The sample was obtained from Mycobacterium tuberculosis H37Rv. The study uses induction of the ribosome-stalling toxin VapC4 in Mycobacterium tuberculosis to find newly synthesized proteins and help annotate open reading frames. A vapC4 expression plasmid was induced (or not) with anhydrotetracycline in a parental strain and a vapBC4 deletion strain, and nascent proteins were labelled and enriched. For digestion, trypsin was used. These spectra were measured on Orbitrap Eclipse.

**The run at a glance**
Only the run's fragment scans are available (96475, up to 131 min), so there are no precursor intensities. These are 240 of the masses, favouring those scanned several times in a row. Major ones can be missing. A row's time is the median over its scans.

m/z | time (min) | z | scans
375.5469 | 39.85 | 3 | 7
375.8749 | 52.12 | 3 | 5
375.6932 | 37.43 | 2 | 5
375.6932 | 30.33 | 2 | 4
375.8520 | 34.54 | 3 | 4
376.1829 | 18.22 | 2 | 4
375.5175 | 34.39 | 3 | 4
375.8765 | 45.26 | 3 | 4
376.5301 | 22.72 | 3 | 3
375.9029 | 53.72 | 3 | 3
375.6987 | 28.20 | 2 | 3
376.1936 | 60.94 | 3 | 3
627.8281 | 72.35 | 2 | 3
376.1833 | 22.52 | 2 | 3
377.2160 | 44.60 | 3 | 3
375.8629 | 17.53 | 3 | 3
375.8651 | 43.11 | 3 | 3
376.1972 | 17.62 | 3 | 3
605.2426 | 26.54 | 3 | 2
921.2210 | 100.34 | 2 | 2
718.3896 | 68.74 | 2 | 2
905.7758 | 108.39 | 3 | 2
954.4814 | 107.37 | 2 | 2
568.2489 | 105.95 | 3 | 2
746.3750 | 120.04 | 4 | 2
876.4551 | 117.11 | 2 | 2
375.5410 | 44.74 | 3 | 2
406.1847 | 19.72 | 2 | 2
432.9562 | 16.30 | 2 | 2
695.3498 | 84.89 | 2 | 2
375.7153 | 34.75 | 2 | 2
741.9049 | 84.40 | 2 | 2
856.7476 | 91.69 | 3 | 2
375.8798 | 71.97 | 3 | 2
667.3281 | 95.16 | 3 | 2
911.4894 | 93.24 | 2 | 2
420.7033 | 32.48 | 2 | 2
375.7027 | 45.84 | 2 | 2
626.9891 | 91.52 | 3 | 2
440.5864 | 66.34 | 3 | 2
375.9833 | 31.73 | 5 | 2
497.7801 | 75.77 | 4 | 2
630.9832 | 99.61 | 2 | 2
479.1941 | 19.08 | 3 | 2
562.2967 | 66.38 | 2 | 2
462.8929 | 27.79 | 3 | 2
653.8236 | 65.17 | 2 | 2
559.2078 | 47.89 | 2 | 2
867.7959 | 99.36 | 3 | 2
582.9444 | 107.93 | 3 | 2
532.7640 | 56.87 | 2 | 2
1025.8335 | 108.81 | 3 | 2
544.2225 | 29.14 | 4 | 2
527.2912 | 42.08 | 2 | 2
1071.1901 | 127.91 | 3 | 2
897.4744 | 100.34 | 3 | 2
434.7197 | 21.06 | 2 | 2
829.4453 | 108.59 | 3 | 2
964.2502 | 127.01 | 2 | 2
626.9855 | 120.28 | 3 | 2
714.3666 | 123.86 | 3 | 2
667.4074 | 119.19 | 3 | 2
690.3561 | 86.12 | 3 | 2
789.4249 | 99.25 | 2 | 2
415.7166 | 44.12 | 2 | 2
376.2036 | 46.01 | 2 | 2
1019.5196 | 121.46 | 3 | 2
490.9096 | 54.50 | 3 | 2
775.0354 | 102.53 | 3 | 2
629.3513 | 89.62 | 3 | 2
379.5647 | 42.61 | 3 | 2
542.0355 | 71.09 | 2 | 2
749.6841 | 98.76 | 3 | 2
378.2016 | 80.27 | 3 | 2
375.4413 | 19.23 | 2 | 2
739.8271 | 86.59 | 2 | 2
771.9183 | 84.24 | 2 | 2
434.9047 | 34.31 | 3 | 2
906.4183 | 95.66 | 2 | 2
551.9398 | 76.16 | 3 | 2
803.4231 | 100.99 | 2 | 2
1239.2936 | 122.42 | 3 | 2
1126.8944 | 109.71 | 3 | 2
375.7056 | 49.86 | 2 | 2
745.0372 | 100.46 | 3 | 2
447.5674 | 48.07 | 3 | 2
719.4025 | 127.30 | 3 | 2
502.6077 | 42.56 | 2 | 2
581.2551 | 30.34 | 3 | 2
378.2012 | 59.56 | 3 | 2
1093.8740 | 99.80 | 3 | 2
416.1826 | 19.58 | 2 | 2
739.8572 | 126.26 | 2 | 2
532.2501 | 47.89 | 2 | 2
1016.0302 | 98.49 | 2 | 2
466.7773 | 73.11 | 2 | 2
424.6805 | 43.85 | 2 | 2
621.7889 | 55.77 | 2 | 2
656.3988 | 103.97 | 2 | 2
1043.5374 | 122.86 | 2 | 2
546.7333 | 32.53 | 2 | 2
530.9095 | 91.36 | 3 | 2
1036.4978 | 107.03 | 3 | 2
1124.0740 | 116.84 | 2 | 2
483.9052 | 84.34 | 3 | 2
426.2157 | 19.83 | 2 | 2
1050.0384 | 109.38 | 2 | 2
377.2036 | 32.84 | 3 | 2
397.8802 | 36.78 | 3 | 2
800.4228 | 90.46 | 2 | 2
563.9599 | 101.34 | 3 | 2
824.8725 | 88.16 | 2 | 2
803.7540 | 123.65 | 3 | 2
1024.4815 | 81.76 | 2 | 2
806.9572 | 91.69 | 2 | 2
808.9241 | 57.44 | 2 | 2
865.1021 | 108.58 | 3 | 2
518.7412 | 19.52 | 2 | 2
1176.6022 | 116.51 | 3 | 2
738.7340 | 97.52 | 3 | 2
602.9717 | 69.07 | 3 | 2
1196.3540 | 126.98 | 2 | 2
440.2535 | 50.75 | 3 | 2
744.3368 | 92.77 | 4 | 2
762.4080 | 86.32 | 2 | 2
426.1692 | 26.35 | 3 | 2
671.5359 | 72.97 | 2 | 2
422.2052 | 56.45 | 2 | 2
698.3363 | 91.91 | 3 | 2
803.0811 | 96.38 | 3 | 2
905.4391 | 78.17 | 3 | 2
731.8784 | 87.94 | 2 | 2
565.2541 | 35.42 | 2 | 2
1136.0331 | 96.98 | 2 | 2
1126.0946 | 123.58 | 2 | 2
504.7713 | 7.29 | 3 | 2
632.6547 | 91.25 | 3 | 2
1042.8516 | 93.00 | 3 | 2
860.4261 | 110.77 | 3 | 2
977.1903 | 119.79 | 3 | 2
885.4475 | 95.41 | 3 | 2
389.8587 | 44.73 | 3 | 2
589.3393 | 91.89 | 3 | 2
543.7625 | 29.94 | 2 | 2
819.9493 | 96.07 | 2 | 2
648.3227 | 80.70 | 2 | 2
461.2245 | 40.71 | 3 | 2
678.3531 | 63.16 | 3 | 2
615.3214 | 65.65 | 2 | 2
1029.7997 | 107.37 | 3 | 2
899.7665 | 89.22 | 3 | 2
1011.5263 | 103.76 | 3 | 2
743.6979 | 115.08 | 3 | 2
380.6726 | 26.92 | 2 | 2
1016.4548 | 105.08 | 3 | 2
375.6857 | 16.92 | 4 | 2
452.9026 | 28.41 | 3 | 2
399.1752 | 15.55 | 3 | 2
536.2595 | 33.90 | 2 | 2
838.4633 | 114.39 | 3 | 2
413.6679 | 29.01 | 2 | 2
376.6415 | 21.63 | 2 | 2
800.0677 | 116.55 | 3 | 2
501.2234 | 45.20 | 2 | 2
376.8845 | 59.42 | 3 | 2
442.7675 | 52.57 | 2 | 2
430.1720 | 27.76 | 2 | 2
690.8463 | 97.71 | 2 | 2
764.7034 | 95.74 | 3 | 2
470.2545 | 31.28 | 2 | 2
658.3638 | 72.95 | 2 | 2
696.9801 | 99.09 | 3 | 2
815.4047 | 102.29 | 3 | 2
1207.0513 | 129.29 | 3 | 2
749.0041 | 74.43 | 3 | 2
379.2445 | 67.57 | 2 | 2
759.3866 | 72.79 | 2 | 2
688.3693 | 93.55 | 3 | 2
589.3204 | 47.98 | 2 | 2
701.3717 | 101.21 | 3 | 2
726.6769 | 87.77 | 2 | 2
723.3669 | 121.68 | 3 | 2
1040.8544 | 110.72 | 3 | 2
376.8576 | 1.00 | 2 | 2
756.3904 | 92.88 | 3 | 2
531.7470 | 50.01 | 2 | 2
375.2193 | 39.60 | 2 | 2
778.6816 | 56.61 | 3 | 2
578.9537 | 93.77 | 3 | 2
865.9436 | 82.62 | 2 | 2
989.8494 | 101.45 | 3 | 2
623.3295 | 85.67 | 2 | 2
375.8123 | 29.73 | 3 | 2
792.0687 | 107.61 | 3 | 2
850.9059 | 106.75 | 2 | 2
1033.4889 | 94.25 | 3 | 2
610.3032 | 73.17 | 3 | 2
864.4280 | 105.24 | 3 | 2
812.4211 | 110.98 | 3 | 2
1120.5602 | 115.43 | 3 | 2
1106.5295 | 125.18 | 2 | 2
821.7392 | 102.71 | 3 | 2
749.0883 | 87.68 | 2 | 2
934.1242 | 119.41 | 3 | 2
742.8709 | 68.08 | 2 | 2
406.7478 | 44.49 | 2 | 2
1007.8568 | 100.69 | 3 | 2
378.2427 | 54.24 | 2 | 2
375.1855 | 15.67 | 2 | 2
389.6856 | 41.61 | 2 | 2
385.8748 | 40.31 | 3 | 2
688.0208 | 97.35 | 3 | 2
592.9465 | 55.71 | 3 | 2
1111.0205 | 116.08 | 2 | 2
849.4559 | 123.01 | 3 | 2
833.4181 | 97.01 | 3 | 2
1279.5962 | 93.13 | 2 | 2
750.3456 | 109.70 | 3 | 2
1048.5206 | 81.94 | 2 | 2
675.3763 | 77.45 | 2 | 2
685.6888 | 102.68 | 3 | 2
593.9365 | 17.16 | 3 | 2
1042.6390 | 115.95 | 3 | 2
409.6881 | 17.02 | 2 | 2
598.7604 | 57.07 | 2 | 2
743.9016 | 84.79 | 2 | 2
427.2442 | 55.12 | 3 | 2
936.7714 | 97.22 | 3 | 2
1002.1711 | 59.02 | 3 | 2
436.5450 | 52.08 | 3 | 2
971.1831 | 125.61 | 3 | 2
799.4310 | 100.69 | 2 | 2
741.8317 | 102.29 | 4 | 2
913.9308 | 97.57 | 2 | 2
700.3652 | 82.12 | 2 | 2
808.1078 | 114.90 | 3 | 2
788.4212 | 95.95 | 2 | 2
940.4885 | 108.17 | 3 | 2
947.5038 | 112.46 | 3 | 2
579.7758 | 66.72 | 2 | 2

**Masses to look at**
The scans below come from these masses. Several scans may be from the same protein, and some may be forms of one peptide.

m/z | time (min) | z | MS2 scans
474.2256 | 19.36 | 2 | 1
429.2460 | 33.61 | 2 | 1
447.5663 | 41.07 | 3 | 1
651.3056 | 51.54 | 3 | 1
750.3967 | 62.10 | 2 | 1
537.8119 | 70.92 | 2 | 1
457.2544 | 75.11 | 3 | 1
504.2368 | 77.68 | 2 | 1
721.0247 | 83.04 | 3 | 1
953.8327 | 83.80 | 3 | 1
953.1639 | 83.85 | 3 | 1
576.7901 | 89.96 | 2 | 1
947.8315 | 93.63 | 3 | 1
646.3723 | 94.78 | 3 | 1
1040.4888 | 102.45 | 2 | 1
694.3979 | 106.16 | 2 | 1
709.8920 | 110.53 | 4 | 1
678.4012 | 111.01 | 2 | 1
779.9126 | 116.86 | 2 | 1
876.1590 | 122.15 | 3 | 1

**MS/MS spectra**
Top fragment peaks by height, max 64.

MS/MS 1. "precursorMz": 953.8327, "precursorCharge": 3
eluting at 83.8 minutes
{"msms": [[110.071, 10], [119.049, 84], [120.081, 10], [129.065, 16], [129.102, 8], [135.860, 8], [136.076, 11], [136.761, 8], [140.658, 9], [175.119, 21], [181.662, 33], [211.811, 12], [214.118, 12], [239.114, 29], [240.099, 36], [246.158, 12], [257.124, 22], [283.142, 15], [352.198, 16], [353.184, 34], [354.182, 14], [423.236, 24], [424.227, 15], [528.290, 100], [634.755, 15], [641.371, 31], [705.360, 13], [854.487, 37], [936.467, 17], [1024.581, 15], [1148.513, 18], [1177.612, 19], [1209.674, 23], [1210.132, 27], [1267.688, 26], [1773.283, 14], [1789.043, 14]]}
Ions assigned:
y1	175.119
y2	246.158
y5	528.290
y6	641.371
y8	854.487
y10	1024.581
y12	1209.674
b2	257.124
b2-H2O	239.114
b2-NH3	240.099
b3-H2O	352.198
b3-NH3	353.184
b4-H2O	423.236
b7-H2O	705.360
VN internal	214.118
PGQ internal	283.142
immonium H	110.071
Best match: QQLAPGQM[Oxidation]VHGIVTDGGQAVNVIPGQAR with an M+2 precursor
Est. probability: 85%
Protein: Peptidase M20 domain-containing protein 2 (amiB1, L7N690)

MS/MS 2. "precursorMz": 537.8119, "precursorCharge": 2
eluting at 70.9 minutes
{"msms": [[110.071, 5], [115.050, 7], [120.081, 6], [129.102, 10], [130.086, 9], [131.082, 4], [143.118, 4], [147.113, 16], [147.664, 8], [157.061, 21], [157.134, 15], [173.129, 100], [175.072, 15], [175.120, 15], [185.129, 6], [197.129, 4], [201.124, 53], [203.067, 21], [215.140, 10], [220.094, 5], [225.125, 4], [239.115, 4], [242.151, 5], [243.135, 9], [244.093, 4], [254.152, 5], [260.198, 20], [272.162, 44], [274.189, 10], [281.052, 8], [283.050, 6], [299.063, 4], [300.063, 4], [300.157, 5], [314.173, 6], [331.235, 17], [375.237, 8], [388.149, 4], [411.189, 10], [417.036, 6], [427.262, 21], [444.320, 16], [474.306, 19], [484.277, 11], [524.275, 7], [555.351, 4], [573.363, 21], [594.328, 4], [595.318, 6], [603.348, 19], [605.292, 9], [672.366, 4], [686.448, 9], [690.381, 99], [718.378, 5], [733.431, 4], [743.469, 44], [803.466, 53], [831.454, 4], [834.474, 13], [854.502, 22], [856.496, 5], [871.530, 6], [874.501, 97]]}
Ions assigned:
y1	175.120
y2	274.189
y3	375.237
y4	474.306
y5	603.348
y6	690.381
y7	803.466
y8	874.501
b2	201.124
b3	272.162
y6-H2O	672.366
y8-H2O	856.496
b3-H2O	254.152
a2	173.129
LA-CO internal	157.134
LA internal	185.129
Best match: SLALSEVTVR
Est. probability: 99%
Protein: Peptidase M20 domain-containing protein 2 (amiB1, L7N690)
Another precursor seems to contribute: SDQGLELALK, 2+, precursor 537.30. Ions: y1 147.113, b2 203.067, y2 260.198, y3 331.235, b4 388.149, y4 444.320, y5 573.363, y6 686.448, y7 743.469, y8 871.530

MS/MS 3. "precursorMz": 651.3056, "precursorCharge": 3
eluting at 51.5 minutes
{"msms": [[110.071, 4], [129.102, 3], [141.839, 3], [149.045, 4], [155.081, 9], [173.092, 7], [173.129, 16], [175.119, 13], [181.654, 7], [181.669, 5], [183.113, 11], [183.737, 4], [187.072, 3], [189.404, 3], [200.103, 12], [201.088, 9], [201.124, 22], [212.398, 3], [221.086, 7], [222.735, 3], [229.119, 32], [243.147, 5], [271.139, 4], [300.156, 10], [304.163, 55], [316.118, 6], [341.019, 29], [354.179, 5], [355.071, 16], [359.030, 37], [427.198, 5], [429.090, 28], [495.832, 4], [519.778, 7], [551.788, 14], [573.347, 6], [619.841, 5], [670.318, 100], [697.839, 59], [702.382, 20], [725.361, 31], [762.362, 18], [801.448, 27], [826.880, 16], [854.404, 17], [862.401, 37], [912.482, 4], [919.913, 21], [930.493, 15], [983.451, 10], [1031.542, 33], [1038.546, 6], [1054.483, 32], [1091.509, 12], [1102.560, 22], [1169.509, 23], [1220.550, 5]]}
Ions assigned:
y1	175.119
y2	304.163
y6	670.318
y12++	697.839
y13++	762.362
y14++	826.880
y15++	862.401
y16++	919.913
b2	229.119
b3	300.156
a2	201.124
PG internal	155.081
AE-CO internal	173.092
DA internal	187.072
AE internal	201.088
DAE internal	316.118
PELNRD internal	725.361
Best match: LDAEEPELNRDPPGDER
Est. probability: 99%
Protein: Beta-lactamase (blaC, P9WKD3)

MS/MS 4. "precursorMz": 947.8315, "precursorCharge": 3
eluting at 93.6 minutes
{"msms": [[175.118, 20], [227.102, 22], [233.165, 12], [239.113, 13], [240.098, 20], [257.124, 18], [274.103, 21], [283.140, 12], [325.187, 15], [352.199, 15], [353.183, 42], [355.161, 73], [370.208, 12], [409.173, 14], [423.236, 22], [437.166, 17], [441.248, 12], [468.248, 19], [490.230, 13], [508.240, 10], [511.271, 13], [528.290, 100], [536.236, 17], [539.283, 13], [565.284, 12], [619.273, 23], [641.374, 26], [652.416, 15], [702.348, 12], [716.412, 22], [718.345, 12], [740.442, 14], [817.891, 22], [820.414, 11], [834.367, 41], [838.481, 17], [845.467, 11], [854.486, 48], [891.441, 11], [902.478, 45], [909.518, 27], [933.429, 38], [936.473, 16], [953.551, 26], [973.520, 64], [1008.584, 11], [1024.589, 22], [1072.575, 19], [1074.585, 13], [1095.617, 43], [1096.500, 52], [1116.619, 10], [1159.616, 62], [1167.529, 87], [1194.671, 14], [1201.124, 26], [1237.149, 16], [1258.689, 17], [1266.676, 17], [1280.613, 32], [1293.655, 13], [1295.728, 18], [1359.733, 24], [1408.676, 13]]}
Ions assigned:
y1	175.118
y5	528.290
y6	641.374
y7	740.442
y8	854.486
y9	953.551
y10	1024.589
y24++	1201.124
b2	257.124
b3	370.208
b4	441.248
b13	1359.733
b2-H2O	239.113
b2-NH3	240.098
b3-H2O	352.199
b3-NH3	353.183
b4-H2O	423.236
b11-H2O++	565.284
PGQ internal	283.140
Best match: QQLAPGQMVHGIVTDGGQAVNVIPGQAR
Est. probability: 90%
Protein: Peptidase M20 domain-containing protein 2 (amiB1, L7N690)
Another precursor seems to contribute: TGDYVTVSVAGEPVM[Oxidation]VVR, 2+, precursor 947.98. Ions: b3 274.103, b4 437.166, b5 536.236, y6 716.412, y8 902.478, y9 973.520, y10 1072.575, y11 1159.616, y12 1258.689

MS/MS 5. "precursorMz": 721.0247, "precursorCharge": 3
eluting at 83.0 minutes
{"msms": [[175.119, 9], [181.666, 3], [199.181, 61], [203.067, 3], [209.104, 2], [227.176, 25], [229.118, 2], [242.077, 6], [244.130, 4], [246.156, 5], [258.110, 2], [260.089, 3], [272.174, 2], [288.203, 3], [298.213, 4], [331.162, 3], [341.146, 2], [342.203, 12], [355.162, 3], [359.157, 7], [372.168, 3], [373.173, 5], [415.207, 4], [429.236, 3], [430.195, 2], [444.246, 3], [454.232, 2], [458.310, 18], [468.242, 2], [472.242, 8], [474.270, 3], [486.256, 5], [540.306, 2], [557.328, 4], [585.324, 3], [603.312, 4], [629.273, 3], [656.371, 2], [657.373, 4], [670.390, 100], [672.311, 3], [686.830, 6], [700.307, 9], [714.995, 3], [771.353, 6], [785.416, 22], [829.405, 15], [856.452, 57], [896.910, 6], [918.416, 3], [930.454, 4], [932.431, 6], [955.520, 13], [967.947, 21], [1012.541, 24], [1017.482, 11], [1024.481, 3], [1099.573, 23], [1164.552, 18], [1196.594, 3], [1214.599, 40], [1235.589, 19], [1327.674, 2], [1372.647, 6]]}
Ions assigned:
y1	175.119
y2	246.156
y4	474.270
y5	603.312
y7	829.405
y7++	415.207
y8	930.454
y9	1017.482
y10	1164.552
y11	1235.589
y12	1372.647
y12++	686.830
y16++	896.910
y17++	932.431
y18++	967.947
y19++	1024.481
b2	227.176
b3	298.213
a2	199.181
AGE internal	258.110
AYH internal	372.168
Best match: LLAAGEAYHAFSTPEEVEAR
Est. probability: 99%
Protein: Glutamate--tRNA ligase (gltX, P9WFV9)
Another precursor seems to contribute: LLDSGVADPDAVLR, 2+, precursor 720.89. Ions: y2 288.203, b3 342.203, b4 429.236, y4 458.310, b5 486.256, b6 585.324, y6 670.390, y7 785.416, y8 856.452, y9 955.520, y10 1012.541, y11 1099.573, y12 1214.599

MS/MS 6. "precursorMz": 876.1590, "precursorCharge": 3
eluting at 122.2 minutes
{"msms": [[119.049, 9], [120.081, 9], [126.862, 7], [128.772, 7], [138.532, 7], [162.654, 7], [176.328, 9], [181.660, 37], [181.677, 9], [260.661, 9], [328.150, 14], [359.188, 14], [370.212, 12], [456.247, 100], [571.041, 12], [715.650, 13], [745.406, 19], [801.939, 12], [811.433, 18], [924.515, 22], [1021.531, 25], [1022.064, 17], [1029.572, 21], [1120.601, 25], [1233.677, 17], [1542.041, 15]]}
Ions assigned:
y3	359.188
y4	456.247
y8	811.433
y9	924.515
b10	1021.531
b11	1120.601
b12	1233.677
b14++	745.406
b15++	801.939
Best match: DTTTPHAIALVLQQLVLGNALPPDK with an M+1 precursor
Est. probability: 90%
Protein: Beta-lactamase (blaC, P9WKD3)

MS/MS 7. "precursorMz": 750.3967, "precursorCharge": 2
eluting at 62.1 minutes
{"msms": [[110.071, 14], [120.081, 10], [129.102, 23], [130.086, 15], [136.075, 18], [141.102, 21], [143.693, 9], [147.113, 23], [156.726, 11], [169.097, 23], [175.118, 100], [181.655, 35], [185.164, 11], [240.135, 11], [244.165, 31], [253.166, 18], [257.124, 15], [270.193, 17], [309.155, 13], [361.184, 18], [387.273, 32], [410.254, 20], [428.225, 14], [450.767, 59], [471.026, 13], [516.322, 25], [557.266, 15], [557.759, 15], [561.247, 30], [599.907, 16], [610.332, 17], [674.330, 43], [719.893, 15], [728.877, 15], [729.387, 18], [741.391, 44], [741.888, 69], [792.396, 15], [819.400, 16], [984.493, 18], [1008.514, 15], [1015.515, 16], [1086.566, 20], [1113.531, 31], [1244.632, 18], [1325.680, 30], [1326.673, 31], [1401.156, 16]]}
Ions assigned:
y1	175.118
y3	387.273
y4	516.322
y7++	450.767
b2	169.097
b3	240.135
b9++	428.225
b10	984.493
b11	1113.531
b11++	557.266
b13	1325.680
b4-H2O	309.155
a2	141.102
prec-H2O++	741.391
prec-NH3++	741.888
b13 M+1	1326.673
Best match: PAASASDRVEELVR
Est. probability: 98%
Protein: Peptidase M20 domain-containing protein 2 (amiB1, L7N690)

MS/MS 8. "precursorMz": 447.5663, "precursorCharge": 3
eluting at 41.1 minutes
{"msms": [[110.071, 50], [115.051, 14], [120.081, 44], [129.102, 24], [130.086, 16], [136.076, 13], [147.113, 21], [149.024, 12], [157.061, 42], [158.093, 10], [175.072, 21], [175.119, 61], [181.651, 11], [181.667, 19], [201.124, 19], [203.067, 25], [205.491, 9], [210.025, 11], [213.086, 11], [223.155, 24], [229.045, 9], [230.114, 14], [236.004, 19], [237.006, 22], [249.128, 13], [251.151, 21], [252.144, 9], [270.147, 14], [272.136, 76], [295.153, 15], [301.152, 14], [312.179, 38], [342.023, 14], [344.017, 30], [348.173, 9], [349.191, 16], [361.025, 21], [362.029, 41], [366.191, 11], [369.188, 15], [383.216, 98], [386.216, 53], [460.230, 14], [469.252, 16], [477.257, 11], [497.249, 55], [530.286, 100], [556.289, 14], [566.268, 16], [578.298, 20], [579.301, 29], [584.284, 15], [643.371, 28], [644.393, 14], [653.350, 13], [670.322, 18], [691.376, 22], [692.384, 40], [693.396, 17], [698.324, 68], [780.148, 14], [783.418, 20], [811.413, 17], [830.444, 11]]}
Ions assigned:
y1	175.119
y2	312.179
y3	383.216
y4	530.286
y5	643.371
b2	272.136
b3	369.188
b4	497.249
b4++	249.128
b5	584.284
b6	698.324
b7	811.413
y1-NH3	158.093
y2-NH3	295.153
y3-NH3	366.191
b5-H2O	566.268
a4	469.252
a5	556.289
a7	783.418
DP internal	213.086
immonium H	110.071
immonium F	120.081
Best match: RDPQSNLFAHR
Est. probability: 99%
Protein: Glutamate--tRNA ligase (gltX, P9WFV9)

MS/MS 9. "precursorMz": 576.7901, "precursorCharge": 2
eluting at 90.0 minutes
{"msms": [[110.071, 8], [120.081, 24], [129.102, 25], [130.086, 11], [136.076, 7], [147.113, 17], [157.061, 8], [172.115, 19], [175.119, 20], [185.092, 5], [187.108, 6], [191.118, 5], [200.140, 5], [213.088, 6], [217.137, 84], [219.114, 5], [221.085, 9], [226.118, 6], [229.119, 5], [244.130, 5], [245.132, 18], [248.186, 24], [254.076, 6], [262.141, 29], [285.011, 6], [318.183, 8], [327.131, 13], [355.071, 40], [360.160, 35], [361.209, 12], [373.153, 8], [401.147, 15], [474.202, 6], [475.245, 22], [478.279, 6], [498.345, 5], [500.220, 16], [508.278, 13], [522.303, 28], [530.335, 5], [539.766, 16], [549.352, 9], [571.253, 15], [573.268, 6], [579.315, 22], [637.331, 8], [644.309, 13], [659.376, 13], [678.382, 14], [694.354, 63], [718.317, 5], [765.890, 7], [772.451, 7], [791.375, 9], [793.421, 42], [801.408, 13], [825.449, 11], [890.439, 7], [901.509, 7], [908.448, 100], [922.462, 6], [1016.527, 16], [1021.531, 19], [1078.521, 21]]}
Ions assigned:
y1	175.119
y4	522.303
y5	637.331
y6	694.354
y7	793.421
y8	908.448
y9	1021.531
b2	245.132
b3	360.160
y8-H2O	890.439
a2	217.137
LD internal	229.119
immonium F	120.081
Best match: MLDVGDFTVR
Est. probability: 99%
Protein: Glutamate--tRNA ligase (gltX, P9WFV9)

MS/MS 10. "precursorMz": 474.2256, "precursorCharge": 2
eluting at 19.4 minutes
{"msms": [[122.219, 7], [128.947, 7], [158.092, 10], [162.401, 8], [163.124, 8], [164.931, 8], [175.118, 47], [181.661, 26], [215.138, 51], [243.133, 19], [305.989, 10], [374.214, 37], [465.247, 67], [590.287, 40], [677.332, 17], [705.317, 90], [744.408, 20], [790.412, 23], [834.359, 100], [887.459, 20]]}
Ions assigned:
y1	175.118
y3	374.214
y5	590.287
y6	705.317
y7	834.359
b2	243.133
y1-NH3	158.092
a2	215.138
Best match: IEDTDAQR
Est. probability: 99%
Protein: Glutamate--tRNA ligase (gltX, P9WFV9)

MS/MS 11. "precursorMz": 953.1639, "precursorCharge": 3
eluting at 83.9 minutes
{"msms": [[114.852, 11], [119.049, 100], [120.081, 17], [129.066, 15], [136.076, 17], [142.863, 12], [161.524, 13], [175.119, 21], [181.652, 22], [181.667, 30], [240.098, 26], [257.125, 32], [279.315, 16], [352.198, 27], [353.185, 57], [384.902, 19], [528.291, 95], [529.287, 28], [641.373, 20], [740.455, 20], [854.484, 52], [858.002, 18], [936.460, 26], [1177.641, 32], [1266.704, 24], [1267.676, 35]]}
Compared with scan 4, this peptide measures about 16.00 Da heavier. Shared peaks include that scan's b2, y1, y5, y6 and y8.
Ions assigned:
y1	175.119
y5	528.291
y6	641.373
y8	854.484
y13	1266.704
b2	257.125
b2-NH3	240.098
b3-H2O	352.198
b3-NH3	353.185
Best match: QQLAPGQM[Oxidation]VHGIVTDGGQAVNVIPGQAR
Est. probability: 90%
Protein: Peptidase M20 domain-containing protein 2 (amiB1, L7N690)

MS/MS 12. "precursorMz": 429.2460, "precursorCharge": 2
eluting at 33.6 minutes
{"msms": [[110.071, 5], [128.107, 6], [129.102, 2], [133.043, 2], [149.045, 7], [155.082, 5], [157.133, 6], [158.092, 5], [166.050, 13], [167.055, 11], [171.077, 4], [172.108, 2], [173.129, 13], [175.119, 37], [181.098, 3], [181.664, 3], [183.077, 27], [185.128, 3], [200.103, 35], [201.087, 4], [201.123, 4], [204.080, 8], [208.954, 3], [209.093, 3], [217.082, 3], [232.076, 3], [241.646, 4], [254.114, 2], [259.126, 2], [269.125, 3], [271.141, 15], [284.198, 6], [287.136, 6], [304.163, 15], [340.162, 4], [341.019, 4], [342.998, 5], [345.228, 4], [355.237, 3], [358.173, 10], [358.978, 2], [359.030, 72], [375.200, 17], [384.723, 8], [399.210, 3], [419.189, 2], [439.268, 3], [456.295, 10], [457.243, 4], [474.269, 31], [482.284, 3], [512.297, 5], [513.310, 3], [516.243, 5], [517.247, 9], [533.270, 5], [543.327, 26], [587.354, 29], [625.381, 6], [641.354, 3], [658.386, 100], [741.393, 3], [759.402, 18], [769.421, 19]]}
Ions assigned:
y1	175.119
y2	304.163
y3	375.200
y4	474.269
y5	587.354
y6	658.386
b2	200.103
b3	271.141
y1-NH3	158.092
y2-NH3	287.136
y3-NH3	358.173
y4-NH3	457.243
y7-NH3	769.421
y7-H2O++	384.723
b2-NH3	183.077
b3-NH3	254.114
a2	172.108
AL-CO internal	157.133
AL internal	185.128
AE internal	201.087
ALV internal	284.198
ALVA internal	355.237
Best match: AQALVAER
Est. probability: 99%
Protein: Peptidase M20 domain-containing protein 2 (amiB1, L7N690)

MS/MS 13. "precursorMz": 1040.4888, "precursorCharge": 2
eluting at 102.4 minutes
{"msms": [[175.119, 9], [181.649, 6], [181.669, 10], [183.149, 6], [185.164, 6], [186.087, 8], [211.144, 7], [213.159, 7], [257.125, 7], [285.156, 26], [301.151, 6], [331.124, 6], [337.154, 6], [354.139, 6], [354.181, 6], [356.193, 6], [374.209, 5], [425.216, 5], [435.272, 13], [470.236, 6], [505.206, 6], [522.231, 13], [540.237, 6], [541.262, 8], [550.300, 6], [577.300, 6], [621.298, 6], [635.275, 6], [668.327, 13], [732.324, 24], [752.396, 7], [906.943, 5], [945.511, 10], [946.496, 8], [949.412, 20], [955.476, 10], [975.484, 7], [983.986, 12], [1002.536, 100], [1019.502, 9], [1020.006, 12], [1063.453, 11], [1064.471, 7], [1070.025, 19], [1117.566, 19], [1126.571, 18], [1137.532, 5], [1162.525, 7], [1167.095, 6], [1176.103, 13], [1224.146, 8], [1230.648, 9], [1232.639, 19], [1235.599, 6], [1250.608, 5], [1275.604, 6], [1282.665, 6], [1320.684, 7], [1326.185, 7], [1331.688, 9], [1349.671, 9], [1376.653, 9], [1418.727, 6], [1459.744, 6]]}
Ions assigned:
y5	577.300
y8	949.412
y9	1063.453
y10	1162.525
y11	1275.604
y12	1376.653
b4	331.124
b6	541.262
y3-NH3	374.209
Best match: ASGDPLYTLVNPC[Carbamidomethyl]DDALMK
Est. probability: 90%
Protein: Glutamate--tRNA ligase (gltX, P9WFV9)
Another precursor seems to contribute: VGQANSVLVITAGPHTDQTLDGPGLQDFIR, 3+, precursor 1040.54. Ions: y1 175.119, b3 285.156, b4 356.193, y3 435.272, b5 470.236, y4 550.300, y8 945.511, y9 1002.536, y10 1117.566, y11 1230.648, y12 1331.688, y13 1459.744

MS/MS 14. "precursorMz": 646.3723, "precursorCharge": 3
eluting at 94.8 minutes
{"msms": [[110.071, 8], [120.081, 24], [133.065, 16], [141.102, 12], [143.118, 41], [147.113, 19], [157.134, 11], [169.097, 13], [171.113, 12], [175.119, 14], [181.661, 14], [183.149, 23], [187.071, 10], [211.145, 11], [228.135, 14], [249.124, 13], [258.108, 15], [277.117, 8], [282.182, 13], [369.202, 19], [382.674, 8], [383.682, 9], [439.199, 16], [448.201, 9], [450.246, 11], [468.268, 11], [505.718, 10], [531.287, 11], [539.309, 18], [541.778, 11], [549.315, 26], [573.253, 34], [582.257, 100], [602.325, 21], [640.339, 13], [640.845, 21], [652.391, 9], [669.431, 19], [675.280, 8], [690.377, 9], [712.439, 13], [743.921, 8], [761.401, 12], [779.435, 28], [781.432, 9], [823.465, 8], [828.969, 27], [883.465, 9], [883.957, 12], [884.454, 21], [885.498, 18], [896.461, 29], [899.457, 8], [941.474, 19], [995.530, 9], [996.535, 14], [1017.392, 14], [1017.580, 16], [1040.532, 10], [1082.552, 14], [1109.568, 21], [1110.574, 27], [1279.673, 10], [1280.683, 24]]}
Ions assigned:
y1	147.113
y7	823.465
b2	169.097
b3	282.182
b11-NH3++	549.315
a2	141.102
immonium H	110.071
Best match: APLVAAVLHQNPLTHLDK
Est. probability: 60%
Protein: Beta-lactamase (blaC, P9WKD3), if the peptide is right

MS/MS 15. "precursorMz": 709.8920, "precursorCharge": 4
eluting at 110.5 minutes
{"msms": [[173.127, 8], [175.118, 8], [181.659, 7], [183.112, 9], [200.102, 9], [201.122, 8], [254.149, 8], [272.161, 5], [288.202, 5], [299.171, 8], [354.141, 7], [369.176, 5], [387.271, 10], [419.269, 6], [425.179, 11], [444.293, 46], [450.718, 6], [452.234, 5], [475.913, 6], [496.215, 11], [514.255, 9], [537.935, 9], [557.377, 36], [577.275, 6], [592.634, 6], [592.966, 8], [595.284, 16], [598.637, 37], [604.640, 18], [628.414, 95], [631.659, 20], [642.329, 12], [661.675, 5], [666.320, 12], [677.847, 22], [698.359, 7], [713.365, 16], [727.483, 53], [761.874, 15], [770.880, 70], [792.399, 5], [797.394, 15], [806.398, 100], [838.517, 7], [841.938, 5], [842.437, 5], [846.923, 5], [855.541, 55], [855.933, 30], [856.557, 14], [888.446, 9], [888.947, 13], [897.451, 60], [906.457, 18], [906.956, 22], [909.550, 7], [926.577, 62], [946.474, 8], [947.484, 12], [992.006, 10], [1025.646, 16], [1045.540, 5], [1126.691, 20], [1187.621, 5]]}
Ions assigned:
y1	175.118
y2	288.202
y3	387.271
y4	444.293
y5	557.377
y6	628.414
y7	727.483
y8	855.541
y9	926.577
y10	1025.646
y11	1126.691
b3	354.141
b4	425.179
b5	496.215
b6	595.284
b7	666.320
b9++	450.718
b13++	642.329
b14++	677.847
b14+++	452.234
b15++	713.365
b15+++	475.913
b16++	770.880
b16+++	514.255
b17++	806.398
b17+++	537.935
b18++	855.933
b19++	906.457
b19+++	604.640
y8-NH3	838.517
y9-NH3	909.550
b6-H2O	577.275
b16-H2O++	761.874
b17-H2O++	797.394
b18-H2O++	846.923
b19-H2O++	897.451
b20-NH3++	947.484
VT-CO internal	173.127
VT-H2O internal	183.112
AQ internal	200.102
VT internal	201.122
AVT-H2O internal	254.149
AVT internal	272.161
VAQ internal	299.171
b19++ M+1	906.956
Best match: ESHAAVAPHLGVNAADAVTVAQVAIGVLR
Est. probability: 98%
Protein: Peptidase M20 domain-containing protein 2 (amiB1, L7N690)

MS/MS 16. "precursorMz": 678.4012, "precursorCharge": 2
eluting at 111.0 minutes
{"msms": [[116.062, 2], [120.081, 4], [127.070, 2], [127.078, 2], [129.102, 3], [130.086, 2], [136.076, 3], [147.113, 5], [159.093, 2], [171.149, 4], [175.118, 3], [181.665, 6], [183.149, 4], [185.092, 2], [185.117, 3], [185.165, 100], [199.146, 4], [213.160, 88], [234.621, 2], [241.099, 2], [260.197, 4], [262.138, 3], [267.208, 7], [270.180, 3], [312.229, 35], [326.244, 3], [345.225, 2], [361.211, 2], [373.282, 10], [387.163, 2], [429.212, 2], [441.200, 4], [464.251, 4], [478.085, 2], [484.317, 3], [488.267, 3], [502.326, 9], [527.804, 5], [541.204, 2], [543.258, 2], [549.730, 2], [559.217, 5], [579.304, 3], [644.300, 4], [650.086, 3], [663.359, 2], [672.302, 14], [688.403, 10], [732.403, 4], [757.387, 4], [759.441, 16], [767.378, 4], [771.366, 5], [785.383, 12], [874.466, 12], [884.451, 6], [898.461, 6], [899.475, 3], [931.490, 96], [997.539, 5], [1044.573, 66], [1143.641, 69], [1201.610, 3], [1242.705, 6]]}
Ions assigned:
y1	147.113
y2	260.197
y3	373.282
y4	502.326
y5	688.403
y6	759.441
y7	874.466
y8	931.490
y9	1044.573
y10	1143.641
y11	1242.705
b2	213.160
b3	312.229
y1-H2O	129.102
y1-NH3	130.086
y4-H2O	484.317
a2	185.165
VV-CO internal	171.149
VV internal	199.146
VLG internal	270.180
WEL internal	429.212
immonium W	159.093
Best match: IVVLGDAWELLK
Est. probability: 99%
Protein: Glutamate--tRNA ligase (gltX, P9WFV9)

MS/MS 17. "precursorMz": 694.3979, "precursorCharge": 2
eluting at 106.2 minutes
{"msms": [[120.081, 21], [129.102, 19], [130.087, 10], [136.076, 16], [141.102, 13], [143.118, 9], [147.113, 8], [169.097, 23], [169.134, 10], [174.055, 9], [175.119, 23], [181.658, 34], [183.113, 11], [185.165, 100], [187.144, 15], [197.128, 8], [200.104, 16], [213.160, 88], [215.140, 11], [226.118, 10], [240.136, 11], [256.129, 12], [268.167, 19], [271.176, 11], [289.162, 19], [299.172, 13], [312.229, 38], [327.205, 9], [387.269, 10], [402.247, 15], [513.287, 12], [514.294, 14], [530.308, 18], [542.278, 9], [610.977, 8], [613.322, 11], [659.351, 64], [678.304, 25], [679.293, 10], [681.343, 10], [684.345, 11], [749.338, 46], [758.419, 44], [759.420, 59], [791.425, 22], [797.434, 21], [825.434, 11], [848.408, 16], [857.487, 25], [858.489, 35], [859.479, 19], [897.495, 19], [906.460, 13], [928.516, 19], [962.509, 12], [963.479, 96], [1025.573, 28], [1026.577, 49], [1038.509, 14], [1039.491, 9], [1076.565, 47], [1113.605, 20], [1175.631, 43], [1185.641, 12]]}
Against scan 16, this peptide measures about 31.99 Da heavier. Shared peaks include that scan's b2, b3 and y1. Moved by the same mass: scan 16's y6 to 791.425, y7 to 906.460, y8 to 963.479, y9 to 1076.565, y10 to 1175.631.
Ions assigned:
y1	147.113
y6	791.425
y7	906.460
y8	963.479
y9	1076.565
y10	1175.631
b2	213.160
b3	312.229
y1-H2O	129.102
y1-NH3	130.087
a2	185.165
Best match: IVVLGDAW[Dioxidation]ELLK
Est. probability: 85%
Protein: Glutamate--tRNA ligase (gltX, P9WFV9)

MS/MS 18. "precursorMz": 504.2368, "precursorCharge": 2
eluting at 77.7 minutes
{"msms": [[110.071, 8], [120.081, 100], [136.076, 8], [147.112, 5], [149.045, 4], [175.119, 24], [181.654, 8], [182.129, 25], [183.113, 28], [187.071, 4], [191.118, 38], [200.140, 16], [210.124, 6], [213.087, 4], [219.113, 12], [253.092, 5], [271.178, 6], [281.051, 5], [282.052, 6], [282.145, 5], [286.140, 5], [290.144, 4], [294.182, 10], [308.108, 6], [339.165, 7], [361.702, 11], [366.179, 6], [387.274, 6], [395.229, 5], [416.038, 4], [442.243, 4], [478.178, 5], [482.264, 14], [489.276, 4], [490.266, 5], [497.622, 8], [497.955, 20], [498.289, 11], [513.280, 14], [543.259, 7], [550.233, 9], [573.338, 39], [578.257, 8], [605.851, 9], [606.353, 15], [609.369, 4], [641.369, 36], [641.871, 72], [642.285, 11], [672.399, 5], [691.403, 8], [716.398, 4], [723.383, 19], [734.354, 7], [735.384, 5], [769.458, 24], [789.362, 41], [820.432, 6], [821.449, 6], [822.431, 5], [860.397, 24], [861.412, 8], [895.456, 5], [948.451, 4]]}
Ions assigned:
y1	147.112
y2	294.182
y3	395.229
y4	482.264
y5	642.285
y6	789.362
y7	860.397
b2	219.113
b3	366.179
a2	191.118
immonium F	120.081
Best match: FAFC[Carbamidomethyl]STFK
Est. probability: 99%
Protein: Beta-lactamase (blaC, P9WKD3)

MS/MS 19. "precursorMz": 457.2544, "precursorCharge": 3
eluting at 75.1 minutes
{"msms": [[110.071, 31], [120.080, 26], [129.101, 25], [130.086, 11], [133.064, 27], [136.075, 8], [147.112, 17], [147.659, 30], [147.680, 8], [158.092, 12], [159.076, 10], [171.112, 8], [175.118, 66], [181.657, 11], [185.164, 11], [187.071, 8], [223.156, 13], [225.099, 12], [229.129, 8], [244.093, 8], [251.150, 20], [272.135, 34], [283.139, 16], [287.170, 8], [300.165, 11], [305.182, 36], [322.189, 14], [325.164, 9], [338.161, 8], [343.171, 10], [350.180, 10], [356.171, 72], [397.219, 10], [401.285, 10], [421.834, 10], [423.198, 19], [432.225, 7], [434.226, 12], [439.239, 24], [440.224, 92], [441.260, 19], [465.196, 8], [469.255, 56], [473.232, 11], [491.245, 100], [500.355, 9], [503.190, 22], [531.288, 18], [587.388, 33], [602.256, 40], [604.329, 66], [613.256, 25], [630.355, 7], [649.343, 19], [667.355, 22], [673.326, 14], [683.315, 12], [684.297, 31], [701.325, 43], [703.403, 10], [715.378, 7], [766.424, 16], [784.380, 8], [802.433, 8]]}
Ions assigned:
y1	147.112
y3	305.182
y4	434.226
y5	491.245
y6	604.329
y7	703.403
b3	356.171
b4	469.255
b6	667.355
b7	766.424
y1-H2O	129.101
y1-NH3	130.086
y3-H2O	287.170
y5-H2O	473.232
b3-H2O	338.161
b6-H2O	649.343
a4	441.260
GEG internal	244.093
AHL internal	322.189
immonium H	110.071
immonium F	120.080
Best match: FAHLPTVLGEGTK
Est. probability: 99%
Protein: Glutamate--tRNA ligase (gltX, P9WFV9)

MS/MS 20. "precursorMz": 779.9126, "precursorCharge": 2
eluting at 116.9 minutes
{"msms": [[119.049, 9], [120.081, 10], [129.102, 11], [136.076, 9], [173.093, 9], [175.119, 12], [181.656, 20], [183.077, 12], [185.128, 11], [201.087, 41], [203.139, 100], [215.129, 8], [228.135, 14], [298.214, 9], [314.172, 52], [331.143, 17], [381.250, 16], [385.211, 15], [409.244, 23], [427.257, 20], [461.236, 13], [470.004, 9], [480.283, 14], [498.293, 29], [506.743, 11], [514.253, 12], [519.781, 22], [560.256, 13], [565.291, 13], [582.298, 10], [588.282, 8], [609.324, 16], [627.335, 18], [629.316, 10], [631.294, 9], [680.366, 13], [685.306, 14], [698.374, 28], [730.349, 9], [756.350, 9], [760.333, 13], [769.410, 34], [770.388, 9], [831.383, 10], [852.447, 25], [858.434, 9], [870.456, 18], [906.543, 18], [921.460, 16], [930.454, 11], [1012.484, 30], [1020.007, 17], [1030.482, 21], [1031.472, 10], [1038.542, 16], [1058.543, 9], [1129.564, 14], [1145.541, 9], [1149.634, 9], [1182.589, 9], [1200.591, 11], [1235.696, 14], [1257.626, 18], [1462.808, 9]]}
Ions assigned:
y2	203.139
b2	201.087
b3	314.172
b4	427.257
b5	498.293
b6	627.335
b7	698.374
b8	769.410
b9	870.456
b10	1030.482
b11	1129.564
b12	1200.591
b13	1257.626
y2-H2O	185.128
b2-H2O	183.077
b4-H2O	409.244
b5-H2O	480.283
b6-H2O	609.324
b7-H2O	680.366
b9-H2O	852.447
b10-H2O	1012.484
b12-H2O	1182.589
a2	173.093
VAG internal	228.135
ALL internal	298.214
C[Carbamidomethyl]VA internal	331.143
LAEA internal	385.211
Best match: EALLAEAATC[Carbamidomethyl]VAGVLA
Est. probability: 99%
Protein: Beta-lactamase (blaC, P9WKD3)

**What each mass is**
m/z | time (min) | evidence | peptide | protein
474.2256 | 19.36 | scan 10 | IEDTDAQR | gltX
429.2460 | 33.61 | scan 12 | AQALVAER | amiB1
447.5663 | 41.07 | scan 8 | RDPQSNLFAHR | gltX
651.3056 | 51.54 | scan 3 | LDAEEPELNRDPPGDER | blaC
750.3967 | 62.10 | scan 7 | PAASASDRVEELVR | amiB1
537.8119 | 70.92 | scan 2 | SLALSEVTVR | amiB1
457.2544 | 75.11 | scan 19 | FAHLPTVLGEGTK | gltX
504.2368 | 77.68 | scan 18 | FAFC[Carbamidomethyl]STFK | blaC
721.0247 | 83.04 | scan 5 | LLAAGEAYHAFSTPEEVEAR | gltX
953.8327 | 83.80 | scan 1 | QQLAPGQM[Oxidation]VHGIVTDGGQAVNVIPGQAR with an M+2 precursor | amiB1
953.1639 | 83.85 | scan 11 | QQLAPGQM[Oxidation]VHGIVTDGGQAVNVIPGQAR | amiB1
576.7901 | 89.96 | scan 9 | MLDVGDFTVR | gltX
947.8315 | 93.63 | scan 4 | QQLAPGQMVHGIVTDGGQAVNVIPGQAR | amiB1
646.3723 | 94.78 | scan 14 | APLVAAVLHQNPLTHLDK (uncertain) | blaC, if the peptide is right
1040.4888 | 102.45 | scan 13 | ASGDPLYTLVNPC[Carbamidomethyl]DDALMK | gltX
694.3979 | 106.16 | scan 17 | IVVLGDAW[Dioxidation]ELLK | gltX
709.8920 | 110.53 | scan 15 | ESHAAVAPHLGVNAADAVTVAQVAIGVLR | amiB1
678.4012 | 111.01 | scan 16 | IVVLGDAWELLK | gltX
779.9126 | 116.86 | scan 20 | EALLAEAATC[Carbamidomethyl]VAGVLA | blaC
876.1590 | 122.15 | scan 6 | DTTTPHAIALVLQQLVLGNALPPDK with an M+1 precursor | blaC

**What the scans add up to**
- Scans 1, 2, 4, 7, 11, 12 and 15: 5 peptides of Peptidase M20 domain-containing protein 2 (amiB1, L7N690). These scans cover residues 2-15, 45-52, 165-174 and 179-235 of its 394 residues.
- Scans 3, 6, 18 and 20: 4 peptides of Beta-lactamase (blaC, P9WKD3). These scans cover residues 80-87, 178-219 and 292-307 of its 307 residues. Scan 14 may belong here too.
- Scans 5, 8, 9, 10, 13, 16, 17 and 19: 7 peptides of Glutamate--tRNA ligase (gltX, P9WFV9). These scans cover residues 45-52, 101-120, 190-208, 244-256, 261-271, 334-343 and 373-384 of its 490 residues.